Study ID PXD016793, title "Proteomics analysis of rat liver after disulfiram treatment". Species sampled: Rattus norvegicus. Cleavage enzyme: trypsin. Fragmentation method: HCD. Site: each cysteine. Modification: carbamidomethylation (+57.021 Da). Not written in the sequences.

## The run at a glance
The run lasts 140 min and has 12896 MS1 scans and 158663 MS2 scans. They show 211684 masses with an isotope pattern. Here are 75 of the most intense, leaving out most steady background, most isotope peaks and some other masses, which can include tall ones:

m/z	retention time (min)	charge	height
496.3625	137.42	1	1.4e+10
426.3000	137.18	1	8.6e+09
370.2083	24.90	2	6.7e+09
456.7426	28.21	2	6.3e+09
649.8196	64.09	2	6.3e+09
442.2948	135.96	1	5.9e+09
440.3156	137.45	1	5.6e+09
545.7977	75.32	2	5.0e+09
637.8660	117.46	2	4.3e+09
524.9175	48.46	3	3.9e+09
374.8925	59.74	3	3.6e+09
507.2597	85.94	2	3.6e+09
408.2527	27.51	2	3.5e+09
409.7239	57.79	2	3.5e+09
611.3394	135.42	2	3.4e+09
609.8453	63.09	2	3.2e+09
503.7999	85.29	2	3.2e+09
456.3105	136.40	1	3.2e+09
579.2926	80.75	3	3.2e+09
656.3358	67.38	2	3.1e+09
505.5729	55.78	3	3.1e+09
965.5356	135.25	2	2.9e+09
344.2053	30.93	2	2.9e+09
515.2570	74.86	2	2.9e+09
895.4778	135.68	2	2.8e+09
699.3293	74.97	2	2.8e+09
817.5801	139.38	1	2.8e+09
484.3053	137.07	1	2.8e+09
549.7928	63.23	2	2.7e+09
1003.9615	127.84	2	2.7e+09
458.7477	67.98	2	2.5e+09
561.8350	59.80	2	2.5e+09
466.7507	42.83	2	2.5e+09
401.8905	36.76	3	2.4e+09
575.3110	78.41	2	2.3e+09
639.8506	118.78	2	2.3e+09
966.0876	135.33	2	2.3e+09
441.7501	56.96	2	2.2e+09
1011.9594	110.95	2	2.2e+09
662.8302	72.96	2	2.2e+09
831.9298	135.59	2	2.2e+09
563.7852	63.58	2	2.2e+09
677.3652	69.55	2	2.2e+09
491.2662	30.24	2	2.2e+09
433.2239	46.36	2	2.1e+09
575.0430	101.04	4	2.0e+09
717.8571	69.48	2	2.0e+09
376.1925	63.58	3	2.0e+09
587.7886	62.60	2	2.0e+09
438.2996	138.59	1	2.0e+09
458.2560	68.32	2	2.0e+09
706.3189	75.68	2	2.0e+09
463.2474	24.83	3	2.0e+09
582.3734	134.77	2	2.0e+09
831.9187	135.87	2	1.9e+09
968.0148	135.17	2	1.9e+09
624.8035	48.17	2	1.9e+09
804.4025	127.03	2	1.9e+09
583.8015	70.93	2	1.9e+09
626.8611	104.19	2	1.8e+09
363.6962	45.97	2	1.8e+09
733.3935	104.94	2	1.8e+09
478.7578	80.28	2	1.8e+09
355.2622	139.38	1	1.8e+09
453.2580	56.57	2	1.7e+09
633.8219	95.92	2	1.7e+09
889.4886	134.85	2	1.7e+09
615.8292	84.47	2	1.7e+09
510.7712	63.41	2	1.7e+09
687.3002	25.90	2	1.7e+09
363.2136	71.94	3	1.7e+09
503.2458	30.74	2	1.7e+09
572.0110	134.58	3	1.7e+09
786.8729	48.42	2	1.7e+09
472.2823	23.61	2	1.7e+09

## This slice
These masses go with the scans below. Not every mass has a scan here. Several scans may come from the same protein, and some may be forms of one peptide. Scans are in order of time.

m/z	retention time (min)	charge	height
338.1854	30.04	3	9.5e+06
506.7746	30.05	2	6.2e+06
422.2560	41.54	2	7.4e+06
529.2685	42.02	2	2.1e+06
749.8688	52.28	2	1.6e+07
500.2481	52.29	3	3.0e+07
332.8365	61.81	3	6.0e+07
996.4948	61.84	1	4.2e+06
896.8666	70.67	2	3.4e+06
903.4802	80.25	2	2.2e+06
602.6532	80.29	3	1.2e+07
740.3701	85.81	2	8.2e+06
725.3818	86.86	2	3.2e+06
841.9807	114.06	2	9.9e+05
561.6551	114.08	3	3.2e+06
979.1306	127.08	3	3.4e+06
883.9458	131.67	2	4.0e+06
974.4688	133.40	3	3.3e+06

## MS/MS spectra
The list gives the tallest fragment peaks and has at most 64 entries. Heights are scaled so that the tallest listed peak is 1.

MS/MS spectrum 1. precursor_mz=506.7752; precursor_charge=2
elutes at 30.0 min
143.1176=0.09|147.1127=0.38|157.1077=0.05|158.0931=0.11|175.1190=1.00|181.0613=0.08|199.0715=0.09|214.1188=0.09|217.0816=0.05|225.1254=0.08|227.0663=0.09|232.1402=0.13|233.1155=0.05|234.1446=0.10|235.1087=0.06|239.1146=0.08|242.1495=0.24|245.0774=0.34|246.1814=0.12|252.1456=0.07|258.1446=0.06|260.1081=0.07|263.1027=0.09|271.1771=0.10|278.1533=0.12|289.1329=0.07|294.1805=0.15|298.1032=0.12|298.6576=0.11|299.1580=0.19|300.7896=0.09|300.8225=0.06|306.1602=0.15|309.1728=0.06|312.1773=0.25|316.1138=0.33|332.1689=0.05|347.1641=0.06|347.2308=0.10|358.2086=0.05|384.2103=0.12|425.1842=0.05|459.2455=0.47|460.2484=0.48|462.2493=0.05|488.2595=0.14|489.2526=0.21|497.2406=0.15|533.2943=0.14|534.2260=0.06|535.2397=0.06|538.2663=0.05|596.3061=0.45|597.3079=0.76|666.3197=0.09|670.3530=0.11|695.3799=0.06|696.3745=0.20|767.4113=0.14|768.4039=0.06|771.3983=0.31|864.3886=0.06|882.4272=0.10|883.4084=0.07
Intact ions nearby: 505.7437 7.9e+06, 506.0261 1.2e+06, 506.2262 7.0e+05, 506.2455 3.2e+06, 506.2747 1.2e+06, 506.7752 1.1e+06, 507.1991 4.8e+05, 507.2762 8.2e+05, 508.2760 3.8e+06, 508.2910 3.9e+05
Peak identities:
y1 +K	147.1127
y2 +S	234.1446
y3 +L	347.2308
y5 +AD	533.2943
y6 +H	670.3530
y7 +T	771.3983
b2 +LQ	242.1495
b6	666.3197
y5-H2O++	258.1446
y8-NH3	882.4272
b2-NH3	225.1254
Putative peptide: LQTHADLSK
Estimated confidence: secure

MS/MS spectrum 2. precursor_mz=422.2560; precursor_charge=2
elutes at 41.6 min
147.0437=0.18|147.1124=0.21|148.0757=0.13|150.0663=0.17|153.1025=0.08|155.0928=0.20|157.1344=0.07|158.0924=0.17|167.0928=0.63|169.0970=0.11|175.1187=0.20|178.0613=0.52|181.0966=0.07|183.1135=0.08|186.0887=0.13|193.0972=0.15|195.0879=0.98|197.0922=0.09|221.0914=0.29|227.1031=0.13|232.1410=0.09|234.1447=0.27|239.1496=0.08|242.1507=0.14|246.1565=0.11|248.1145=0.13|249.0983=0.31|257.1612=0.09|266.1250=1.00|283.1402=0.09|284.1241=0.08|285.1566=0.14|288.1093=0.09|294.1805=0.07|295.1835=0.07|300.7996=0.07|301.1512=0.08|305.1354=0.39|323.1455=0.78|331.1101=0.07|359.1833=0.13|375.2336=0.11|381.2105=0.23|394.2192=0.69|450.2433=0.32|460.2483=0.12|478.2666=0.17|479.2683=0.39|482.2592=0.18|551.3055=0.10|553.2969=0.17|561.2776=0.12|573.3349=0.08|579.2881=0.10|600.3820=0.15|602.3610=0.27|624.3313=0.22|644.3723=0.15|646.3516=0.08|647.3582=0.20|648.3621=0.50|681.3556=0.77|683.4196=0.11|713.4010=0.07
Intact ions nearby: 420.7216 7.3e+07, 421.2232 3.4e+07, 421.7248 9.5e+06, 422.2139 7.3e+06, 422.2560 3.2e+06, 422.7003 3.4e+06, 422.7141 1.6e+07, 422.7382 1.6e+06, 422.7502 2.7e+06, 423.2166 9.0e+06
Peak identities:
y1 +R	175.1187
y3 +IS	375.2336
y5 +QV	602.3610
b2 +LQ	242.1507
y1-NH3	158.0924
y6-NH3	713.4010
Putative peptide: LQQVISR
Estimated confidence: favoured
Probably co-isolated: YGAATFSK, charge 2, m/z 422.71; its peaks: y1 147.1124, b2 221.0914, y2 234.1447, y3 381.2105, y4 482.2592, y5 553.2969, y6 624.3313, y7 681.3556

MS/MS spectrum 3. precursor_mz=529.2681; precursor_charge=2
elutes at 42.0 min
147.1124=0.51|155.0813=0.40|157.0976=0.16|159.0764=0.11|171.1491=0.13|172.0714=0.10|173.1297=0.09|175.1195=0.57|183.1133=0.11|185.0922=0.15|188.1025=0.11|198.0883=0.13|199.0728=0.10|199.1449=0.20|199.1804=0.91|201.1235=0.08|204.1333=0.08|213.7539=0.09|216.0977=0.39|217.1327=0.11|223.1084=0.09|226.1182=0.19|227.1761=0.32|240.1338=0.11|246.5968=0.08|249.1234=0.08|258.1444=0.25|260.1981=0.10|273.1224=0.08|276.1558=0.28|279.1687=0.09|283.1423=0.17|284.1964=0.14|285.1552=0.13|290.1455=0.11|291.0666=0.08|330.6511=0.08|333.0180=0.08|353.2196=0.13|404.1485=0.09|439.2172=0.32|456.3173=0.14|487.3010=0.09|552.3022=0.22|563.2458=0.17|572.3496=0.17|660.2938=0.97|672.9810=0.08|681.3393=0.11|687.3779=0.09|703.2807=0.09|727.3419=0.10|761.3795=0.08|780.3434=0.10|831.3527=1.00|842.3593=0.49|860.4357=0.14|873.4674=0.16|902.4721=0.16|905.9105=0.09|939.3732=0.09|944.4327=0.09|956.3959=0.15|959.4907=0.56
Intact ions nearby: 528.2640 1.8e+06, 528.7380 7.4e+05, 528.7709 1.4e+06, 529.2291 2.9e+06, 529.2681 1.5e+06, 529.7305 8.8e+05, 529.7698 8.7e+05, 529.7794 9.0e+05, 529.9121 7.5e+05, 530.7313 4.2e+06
Peak identities:
y1 +R	175.1195
y2 +D	290.1455
y5 +GSE	563.2458
y6 +P	660.2938
y6++	330.6511
y8 +GN	831.3527
y9 +L	944.4327
b2 +LL	227.1761
b3 +G	284.1964
y2-NH3	273.1224
a2	199.1804
int LGN	285.1552
Putative peptide: LLGNPGSEDR
Estimated confidence: secure

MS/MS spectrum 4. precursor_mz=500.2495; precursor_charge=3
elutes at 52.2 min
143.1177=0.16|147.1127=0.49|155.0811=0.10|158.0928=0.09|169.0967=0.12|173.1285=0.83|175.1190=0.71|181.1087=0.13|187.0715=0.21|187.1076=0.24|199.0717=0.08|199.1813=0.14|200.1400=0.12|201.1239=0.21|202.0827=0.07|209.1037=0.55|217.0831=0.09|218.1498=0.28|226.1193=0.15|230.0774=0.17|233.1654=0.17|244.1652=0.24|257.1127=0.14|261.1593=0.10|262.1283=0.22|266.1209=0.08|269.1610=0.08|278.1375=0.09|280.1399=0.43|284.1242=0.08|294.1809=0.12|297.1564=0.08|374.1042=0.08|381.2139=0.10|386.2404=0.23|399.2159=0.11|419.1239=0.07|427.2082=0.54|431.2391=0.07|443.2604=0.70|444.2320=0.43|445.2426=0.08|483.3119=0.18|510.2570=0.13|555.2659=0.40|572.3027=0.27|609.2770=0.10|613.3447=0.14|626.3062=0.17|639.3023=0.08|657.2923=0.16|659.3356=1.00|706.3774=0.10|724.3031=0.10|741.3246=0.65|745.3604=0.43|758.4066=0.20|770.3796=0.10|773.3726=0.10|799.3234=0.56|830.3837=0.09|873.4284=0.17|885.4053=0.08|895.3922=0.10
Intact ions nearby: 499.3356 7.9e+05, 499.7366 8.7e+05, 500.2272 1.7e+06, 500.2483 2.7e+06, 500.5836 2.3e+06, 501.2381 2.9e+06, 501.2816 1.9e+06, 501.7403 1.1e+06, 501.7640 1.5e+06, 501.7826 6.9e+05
Peak identities:
y1 +K	147.1127
y2 +A	218.1498
y4 +PA	386.2404
y5 +G	443.2604
y6 +E	572.3027
y7 +S	659.3356
y8 +V	758.4066
y9 +D	873.4284
b2 +HA	209.1037
b3 +A	280.1399
b4 +F	427.2082
b5 +Q	555.2659
b5++	278.1375
b6 +A	626.3062
b7 +D	741.3246
y2-H2O	200.1400
y2-NH3	201.1239
b3-H2O	262.1283
b6-NH3	609.2770
b7-NH3	724.3031
a2	181.1087
a4	399.2159
int GP	155.0811
int PA	169.0967
int AD	187.0715
int VS	187.1076
int SE-H2O	199.0717
int SE	217.0831
int GPA	226.1193
int EGP	284.1242
int GPAA	297.1564
Putative peptide: HAAFQADVSEGPAAK
Estimated confidence: secure

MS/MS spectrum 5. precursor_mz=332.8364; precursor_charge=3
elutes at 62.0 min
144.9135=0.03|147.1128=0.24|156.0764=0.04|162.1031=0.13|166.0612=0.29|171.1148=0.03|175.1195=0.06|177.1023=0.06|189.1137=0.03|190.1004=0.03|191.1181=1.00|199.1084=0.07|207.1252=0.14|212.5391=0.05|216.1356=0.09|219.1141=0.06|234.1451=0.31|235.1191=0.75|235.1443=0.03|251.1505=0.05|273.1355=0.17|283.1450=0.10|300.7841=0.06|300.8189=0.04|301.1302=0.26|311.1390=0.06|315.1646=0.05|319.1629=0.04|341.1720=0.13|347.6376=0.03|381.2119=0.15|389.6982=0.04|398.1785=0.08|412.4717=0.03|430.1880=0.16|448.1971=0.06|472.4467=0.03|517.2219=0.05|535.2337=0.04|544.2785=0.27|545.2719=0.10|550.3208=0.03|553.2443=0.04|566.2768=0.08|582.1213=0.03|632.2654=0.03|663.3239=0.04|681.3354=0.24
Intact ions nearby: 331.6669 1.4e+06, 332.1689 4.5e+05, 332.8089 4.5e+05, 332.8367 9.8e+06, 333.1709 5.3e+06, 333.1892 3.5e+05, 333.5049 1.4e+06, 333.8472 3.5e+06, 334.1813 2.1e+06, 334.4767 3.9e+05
Peak identities:
y1 +K	147.1128
y2 +S	234.1451
y3 +F	381.2119
y4 +Y	544.2785
y5 +H	681.3354
y5++	341.1720
y6++ +P	389.6982
b2 +AF	219.1141
y2-H2O	216.1356
y5-H2O	663.3239
a2	191.1181
int PH-CO	207.1252
int PH	235.1191
int HY-CO	273.1355
int YF-CO	283.1450
int HY	301.1302
int YF	311.1390
int HYF	448.1971
int HYFS	535.2337
Putative peptide: AFPHYFSK
Estimated confidence: secure

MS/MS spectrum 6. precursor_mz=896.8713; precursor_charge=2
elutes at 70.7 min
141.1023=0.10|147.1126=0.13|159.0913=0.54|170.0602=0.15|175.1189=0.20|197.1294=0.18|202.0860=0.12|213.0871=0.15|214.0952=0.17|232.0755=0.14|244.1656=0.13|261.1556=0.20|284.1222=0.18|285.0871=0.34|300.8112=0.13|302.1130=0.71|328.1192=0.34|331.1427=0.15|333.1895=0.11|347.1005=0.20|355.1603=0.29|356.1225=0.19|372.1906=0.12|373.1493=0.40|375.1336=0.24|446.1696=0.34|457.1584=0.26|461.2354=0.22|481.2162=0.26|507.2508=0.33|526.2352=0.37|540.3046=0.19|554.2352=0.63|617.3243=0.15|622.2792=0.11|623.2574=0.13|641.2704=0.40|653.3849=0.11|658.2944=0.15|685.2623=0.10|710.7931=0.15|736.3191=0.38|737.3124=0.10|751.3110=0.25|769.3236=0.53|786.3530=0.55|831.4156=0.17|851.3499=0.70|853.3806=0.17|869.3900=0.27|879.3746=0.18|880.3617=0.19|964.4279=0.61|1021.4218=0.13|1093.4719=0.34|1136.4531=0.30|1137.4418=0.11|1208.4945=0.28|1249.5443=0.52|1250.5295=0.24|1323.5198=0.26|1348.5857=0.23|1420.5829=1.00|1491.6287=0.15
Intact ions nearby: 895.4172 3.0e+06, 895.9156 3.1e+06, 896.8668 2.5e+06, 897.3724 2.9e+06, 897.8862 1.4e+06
Peak identities:
y1 +R	175.1189
y3 +SA	333.1895
y5 +SS	507.2508
y6 +D	622.2792
y7 +N	736.3191
y8 +D	851.3499
y9 +L	964.4279
y10 +E	1093.4719
y11 +D	1208.4945
y12 +D	1323.5198
y13 +P	1420.5829
y13++	710.7931
y14 +A	1491.6287
b2 +WD	302.1130
b3 +A	373.1493
y14-H2O++	737.3124
int DAP	284.1222
int PDDE	457.1584
int PDDELD	685.2623
imm. W	159.0913
Putative peptide: WDAPDDELDNDSSSAR
Estimated confidence: secure

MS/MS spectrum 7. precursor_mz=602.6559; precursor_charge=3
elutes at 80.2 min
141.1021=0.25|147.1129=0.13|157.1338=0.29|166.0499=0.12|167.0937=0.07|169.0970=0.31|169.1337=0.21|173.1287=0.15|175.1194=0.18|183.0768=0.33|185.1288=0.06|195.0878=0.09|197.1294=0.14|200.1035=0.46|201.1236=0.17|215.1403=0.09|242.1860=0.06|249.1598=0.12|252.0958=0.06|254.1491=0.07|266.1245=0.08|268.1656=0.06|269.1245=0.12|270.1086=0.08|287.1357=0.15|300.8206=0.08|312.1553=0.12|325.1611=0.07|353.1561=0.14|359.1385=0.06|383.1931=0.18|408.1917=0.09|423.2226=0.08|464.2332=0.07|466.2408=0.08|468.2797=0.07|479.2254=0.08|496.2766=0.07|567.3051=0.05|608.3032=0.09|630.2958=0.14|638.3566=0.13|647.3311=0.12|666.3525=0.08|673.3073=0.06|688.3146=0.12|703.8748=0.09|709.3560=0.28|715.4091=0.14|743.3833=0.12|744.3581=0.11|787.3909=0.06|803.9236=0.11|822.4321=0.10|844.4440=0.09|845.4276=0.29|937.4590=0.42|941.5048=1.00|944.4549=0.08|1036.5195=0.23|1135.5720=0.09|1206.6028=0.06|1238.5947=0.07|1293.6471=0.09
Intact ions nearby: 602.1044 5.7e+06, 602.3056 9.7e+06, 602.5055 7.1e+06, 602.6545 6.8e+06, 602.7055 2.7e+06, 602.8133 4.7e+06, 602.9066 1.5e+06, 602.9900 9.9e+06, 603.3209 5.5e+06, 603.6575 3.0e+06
Peak identities:
y1 +R	175.1194
y6	715.4091
y7 +E	844.4440
y8 +P	941.5048
y10 +GH	1135.5720
y11 +A	1206.6028
y12 +S	1293.6471
y12++	647.3311
y13++ +L	703.8748
y15++ +SL	803.9236
b2 +AQ	200.1035
b3 +S	287.1357
b2-NH3	183.0768
b3-H2O	269.1245
b3-NH3	270.1086
b4-NH3	383.1931
b5-NH3	496.2766
b13-H2O++	630.2958
int AGH	266.1245
int SAGH	353.1561
Putative peptide: AQSLLSAGHPEGEQIIR
Estimated confidence: secure

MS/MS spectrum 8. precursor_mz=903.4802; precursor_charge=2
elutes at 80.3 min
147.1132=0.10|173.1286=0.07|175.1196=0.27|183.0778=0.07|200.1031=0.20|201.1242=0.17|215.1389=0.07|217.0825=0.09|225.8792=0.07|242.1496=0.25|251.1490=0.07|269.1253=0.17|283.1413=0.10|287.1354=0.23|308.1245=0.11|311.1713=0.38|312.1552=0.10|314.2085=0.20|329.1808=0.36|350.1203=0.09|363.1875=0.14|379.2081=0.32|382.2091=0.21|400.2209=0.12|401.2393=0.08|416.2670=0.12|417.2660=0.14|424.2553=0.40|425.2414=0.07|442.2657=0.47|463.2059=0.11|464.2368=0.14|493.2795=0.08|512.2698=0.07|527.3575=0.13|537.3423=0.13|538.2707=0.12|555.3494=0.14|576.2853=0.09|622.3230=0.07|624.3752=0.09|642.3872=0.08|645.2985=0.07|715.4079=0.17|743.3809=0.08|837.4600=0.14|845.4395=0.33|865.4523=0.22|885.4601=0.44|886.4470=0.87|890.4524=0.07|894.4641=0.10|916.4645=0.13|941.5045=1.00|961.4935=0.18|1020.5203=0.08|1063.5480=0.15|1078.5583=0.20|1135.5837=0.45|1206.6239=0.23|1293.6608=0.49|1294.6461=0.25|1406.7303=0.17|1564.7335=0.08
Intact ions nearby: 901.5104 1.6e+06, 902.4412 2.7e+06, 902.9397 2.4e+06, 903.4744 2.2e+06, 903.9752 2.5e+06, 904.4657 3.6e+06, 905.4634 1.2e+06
The same neutral mass as scan 7, in a different charge state and at about the same time. Shared peaks include that scan's b2, b3, y1, y6, y8, y10, y11 and y12.
Peak identities:
y1 +R	175.1196
y6	715.4079
y8 +PE	941.5045
y9 +H	1078.5583
y10 +G	1135.5837
y11 +A	1206.6239
y12 +S	1293.6608
y13 +L	1406.7303
b2 +AQ	200.1031
b3 +S	287.1354
b4 +L	400.2209
b9	865.4523
b2-NH3	183.0778
b3-H2O	269.1253
b4-H2O	382.2091
a9	837.4600
precursor-H2O++	894.4641
int QSL-H2O	311.1713
int SLL	314.2085
int QSL	329.1808
int SLLS	401.2393
int QSLL	442.2657
Putative peptide: AQSLLSAGHPEGEQIIR
Estimated confidence: secure

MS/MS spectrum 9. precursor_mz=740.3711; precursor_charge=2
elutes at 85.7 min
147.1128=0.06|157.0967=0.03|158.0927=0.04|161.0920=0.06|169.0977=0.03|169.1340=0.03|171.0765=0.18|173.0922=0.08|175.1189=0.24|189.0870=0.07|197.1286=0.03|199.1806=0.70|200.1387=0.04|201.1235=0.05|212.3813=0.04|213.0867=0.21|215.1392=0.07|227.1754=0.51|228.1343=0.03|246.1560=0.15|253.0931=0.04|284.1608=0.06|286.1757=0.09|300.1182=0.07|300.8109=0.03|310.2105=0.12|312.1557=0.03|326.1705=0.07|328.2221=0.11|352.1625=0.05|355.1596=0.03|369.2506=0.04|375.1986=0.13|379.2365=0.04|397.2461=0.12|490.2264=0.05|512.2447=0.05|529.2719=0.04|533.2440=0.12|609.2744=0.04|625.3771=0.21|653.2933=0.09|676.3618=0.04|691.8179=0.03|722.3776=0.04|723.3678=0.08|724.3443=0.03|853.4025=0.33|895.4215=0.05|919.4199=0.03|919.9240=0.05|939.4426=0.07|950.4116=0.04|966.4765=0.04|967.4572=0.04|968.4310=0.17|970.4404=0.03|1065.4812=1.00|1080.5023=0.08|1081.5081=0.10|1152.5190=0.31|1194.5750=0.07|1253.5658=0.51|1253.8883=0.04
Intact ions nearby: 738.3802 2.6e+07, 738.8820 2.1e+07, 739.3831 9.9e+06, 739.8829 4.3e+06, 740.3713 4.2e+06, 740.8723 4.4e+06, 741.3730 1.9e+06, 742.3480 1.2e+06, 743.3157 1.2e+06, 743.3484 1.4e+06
Peak identities:
y1 +R	175.1189
y2 +A	246.1560
y3 +E	375.1986
y4 +D	490.2264
y5 +Y	653.2933
y7 +IS	853.4025
y8 +D	968.4310
y9 +P	1065.4812
y9++	533.2440
y10 +S	1152.5190
y11 +T	1253.5658
b2 +LL	227.1754
b3 +T	328.2221
y1-NH3	158.0927
y8-H2O	950.4116
b3-H2O	310.2105
b4-H2O	397.2461
a2	199.1806
int TS-CO	161.0920
int TS-H2O	171.0765
int TS	189.0870
int LT-H2O	197.1286
int IS	201.1235
int PD	213.0867
int LT	215.1392
int SPD	300.1182
int PDI	326.1705
Putative peptide: LLTSPDISYDEAR
Estimated confidence: secure

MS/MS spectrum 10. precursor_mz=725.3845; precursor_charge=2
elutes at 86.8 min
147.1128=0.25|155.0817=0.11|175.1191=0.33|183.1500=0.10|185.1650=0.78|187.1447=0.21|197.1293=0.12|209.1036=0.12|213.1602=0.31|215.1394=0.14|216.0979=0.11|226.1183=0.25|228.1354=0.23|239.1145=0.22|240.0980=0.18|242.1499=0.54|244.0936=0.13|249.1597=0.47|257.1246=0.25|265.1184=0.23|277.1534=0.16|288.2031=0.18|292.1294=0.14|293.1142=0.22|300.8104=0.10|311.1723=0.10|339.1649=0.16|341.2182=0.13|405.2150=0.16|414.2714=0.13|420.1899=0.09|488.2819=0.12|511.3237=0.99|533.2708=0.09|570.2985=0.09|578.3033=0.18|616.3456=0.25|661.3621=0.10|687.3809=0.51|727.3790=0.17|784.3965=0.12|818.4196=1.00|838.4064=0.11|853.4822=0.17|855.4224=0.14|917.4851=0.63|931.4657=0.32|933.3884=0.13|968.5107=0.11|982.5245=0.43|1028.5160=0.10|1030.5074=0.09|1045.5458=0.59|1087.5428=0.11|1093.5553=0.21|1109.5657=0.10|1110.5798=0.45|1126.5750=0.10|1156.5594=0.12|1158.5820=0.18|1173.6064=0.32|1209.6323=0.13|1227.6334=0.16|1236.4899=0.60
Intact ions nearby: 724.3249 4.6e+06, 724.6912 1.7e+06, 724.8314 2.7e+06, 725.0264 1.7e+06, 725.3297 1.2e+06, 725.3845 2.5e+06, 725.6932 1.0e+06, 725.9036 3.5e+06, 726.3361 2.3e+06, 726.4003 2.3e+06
Peak identities:
y1 +R	175.1191
y2 +L	288.2031
y4 +AE	488.2819
y5 +Q	616.3456
y6 +A	687.3809
y7 +M	818.4196
y8 +V	917.4851
y9 +Q	1045.5458
y10 +Q	1173.6064
b2 +LY	277.1534
b3 +Q	405.2150
b4 +Q	533.2708
y9-NH3	1028.5160
y10-H2O++	578.3033
a2	249.1597
int YQQ	420.1899
Putative peptide: LYQQVMAQAELR
Estimated confidence: probable

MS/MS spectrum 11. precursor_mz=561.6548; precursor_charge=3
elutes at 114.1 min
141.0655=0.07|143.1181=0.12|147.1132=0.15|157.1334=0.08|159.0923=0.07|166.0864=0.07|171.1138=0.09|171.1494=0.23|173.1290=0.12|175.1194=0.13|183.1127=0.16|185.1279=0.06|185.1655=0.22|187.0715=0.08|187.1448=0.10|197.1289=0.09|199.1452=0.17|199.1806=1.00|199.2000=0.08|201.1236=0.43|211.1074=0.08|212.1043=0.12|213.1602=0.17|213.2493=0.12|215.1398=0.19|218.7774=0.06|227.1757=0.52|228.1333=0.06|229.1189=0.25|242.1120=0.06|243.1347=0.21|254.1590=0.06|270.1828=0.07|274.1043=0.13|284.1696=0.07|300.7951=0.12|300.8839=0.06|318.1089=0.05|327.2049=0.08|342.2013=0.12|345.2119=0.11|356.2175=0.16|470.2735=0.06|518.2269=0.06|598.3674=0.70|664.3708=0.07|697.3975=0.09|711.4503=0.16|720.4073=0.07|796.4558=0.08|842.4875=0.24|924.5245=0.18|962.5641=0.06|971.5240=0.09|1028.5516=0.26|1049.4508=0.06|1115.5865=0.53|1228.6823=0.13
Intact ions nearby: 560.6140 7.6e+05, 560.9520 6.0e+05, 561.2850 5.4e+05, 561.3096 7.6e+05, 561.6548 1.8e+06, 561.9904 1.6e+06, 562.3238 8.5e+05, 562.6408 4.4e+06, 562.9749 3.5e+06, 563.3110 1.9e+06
Peak identities:
y1 +K	147.1132
y3 +PT	345.2119
y5 +PR	598.3674
y6 +L	711.4503
y7 +M	842.4875
y8 +E	971.5240
y9 +G	1028.5516
y10 +S	1115.5865
y11 +L	1228.6823
y12++ +V	664.3708
b2 +LL	227.1757
b3 +E	356.2175
y3-H2O	327.2049
a2	199.1806
int LS-CO	173.1290
int LS-H2O	183.1127
int VL-CO	185.1655
int GE	187.0715
int LS	201.1236
int EV-H2O	211.1074
int VL	213.1602
int LE-CO	215.1398
int EV	229.1189
int LE	243.1347
int PR	254.1590
int SGE	274.1043
int GEM	318.1089
int LEV	342.2013
Putative peptide: LLEVLSGEMLPRPTK
Estimated confidence: secure

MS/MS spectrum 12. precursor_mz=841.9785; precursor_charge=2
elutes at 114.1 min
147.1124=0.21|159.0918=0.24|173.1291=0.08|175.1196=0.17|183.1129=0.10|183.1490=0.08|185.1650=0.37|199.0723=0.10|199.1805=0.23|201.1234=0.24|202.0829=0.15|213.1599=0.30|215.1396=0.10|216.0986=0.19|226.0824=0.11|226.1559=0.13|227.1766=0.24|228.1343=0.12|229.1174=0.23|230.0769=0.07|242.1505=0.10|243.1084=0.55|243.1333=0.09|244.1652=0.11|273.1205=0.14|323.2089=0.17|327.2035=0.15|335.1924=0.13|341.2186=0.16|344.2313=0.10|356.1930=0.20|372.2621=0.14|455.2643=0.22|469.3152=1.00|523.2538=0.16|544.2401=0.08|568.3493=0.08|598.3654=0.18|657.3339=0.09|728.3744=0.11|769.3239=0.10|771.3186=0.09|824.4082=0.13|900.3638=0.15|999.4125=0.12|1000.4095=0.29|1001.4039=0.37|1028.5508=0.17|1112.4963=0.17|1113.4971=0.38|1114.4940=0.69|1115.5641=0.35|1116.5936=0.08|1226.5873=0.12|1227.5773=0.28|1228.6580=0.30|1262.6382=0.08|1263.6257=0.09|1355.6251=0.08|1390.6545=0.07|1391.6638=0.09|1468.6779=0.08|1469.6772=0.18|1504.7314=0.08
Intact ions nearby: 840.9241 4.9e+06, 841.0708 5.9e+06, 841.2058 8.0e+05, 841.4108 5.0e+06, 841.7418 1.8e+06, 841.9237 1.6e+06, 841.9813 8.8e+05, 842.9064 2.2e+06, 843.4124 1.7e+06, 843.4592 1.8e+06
Same neutral mass as scan 11, in a different charge state and at about the same time. Shared peaks include that scan's b2, y1, y5, y9 and y11.
Peak identities:
y1 +K	147.1124
y5	598.3654
y9	1028.5508
y11 +LS	1228.6580
b2 +LL	227.1766
y3-H2O	327.2035
a2	199.1805
Putative peptide: LLEVLSGEMLPRPTK
Estimated confidence: probable
Probably co-isolated: VINQILTEMDGMSTK, charge 2, m/z 840.42; its peaks: b2 213.1599, y3 335.1924, y5 523.2538, y7 769.3239, y9 999.4125, y10 1112.4963

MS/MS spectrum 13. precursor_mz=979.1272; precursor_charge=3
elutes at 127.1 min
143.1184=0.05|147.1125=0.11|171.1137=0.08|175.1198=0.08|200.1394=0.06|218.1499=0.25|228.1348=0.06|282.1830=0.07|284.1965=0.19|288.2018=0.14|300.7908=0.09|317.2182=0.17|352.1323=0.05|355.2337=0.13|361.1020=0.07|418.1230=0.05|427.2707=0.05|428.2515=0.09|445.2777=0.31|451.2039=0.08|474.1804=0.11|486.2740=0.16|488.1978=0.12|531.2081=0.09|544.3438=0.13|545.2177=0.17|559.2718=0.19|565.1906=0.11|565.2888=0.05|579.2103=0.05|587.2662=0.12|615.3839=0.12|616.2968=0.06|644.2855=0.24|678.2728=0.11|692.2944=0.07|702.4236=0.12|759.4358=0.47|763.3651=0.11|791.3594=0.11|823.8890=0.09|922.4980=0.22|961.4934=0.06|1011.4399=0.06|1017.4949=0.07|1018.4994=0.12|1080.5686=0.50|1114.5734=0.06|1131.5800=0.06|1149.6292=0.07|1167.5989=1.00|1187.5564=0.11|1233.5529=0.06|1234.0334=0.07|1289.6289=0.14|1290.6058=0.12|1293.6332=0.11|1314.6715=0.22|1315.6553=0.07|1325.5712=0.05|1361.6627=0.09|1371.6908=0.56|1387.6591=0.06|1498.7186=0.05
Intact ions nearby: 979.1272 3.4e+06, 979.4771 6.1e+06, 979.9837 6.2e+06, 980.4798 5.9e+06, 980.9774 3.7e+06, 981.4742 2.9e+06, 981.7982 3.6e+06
Peak identities: no assignments
Putative peptide: no reliable match

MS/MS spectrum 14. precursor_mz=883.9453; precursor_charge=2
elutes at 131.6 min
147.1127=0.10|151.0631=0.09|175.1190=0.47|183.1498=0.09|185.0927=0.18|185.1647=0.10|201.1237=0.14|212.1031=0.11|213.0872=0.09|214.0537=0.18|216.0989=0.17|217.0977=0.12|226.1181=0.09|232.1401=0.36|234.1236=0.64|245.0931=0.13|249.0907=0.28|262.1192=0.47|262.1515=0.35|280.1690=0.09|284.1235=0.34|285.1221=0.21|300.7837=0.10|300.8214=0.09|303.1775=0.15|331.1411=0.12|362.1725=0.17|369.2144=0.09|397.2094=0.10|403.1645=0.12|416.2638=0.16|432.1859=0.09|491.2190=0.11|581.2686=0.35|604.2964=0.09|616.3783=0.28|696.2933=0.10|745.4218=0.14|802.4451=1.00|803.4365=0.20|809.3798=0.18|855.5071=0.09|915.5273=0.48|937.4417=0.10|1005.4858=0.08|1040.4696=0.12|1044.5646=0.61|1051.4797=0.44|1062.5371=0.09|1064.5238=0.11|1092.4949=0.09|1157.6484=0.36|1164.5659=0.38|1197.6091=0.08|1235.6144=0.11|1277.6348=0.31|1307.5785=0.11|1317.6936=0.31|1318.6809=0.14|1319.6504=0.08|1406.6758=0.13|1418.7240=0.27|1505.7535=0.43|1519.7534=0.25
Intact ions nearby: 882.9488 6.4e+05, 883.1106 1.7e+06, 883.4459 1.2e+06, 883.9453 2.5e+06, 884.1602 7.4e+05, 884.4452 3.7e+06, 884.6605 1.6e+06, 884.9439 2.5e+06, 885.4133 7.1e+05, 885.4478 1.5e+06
Peak identities:
y1 +R	175.1190
y2 +Q	303.1775
y3 +L	416.2638
y5 +SL	616.3783
y6 +E	745.4218
y7 +G	802.4451
y8 +L	915.5273
y9 +E	1044.5646
y10 +L	1157.6484
y11 +C	1317.6936
y12 +T	1418.7240
y13 +S	1505.7535
b2 +NF	262.1192
b2-NH3	245.0931
b3-H2O	331.1411
b4-H2O	432.1859
a2	234.1236
int SL	201.1237
int CLE	403.1645
Putative peptide: NFSTCLELGESLLQR
Estimated confidence: secure

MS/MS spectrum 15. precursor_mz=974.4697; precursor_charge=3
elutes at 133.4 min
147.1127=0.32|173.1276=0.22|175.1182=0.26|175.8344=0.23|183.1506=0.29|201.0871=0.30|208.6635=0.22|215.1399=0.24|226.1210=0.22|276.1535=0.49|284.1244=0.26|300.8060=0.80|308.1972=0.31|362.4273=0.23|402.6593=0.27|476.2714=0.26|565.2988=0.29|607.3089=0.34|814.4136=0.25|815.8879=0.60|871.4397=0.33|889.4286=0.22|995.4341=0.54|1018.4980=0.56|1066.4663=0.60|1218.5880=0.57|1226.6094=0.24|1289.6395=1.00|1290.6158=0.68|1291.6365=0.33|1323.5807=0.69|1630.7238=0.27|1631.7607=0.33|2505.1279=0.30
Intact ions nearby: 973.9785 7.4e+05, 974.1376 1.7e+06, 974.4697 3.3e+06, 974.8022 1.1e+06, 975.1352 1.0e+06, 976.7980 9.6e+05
Peak identities:
y1 +K	147.1127
y2 +E	276.1535
y4 +SI	476.2714
y5 +M	607.3089
y9	995.4341
y10 +A	1066.4663
y13 +GAE	1323.5807
y16++ +PPL	815.8879
b7	871.4397
b8 +F	1018.4980
b10 +AE	1218.5880
b11 +A	1289.6395
int AE	201.0871
int PPL	308.1972
int PPLGAE	565.2988
Putative peptide: KEELEELFAEAPPLGAEAGDTDMSIEK via the M+2 peak
Estimated confidence: probable

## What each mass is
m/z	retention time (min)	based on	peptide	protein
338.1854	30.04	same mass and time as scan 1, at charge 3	LQTHADLSK	Sptb
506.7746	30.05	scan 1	LQTHADLSK	Sptb
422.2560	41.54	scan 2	LQQVISR (uncertain)	Sptb, if the peptide is right
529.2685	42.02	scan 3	LLGNPGSEDR	Hsd17b8
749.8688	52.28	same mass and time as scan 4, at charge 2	HAAFQADVSEGPAAK	Hsd17b8
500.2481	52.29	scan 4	HAAFQADVSEGPAAK	Hsd17b8
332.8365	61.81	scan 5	AFPHYFSK	Uqcrq
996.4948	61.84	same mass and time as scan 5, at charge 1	AFPHYFSK	Uqcrq
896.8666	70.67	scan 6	WDAPDDELDNDSSSAR	Sptb
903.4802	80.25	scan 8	AQSLLSAGHPEGEQIIR	Sptb
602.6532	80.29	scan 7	AQSLLSAGHPEGEQIIR	Sptb
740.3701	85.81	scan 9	LLTSPDISYDEAR	Sptb
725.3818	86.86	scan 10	LYQQVMAQAELR	Sptb
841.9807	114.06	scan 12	LLEVLSGEMLPRPTK	Sptb
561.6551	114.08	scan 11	LLEVLSGEMLPRPTK	Sptb
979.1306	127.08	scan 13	unknown	-
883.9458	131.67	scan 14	NFSTCLELGESLLQR	Sptb
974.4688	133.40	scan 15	KEELEELFAEAPPLGAEAGDTDMSIEK via the M+2 peak	Sptb

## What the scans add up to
- Scans 1, 6, 7, 8, 9, 10, 11, 12, 14 and 15: 8 peptides of Spectrin beta chain (Sptb, A0A8I6AWM3). These scans cover residues 23-38, 91-105, 829-840, 1294-1306, 1385-1393, 1432-1458, 1647-1663 and 1958-1972 of its 2329 residues. Scan 2 may belong here too.
- Scans 3 and 4: 2 peptides of (3R)-3-hydroxyacyl-CoA dehydrogenase (Hsd17b8, Q6MGB5). These scans cover residues 52-61 and 67-81 of its 259 residues.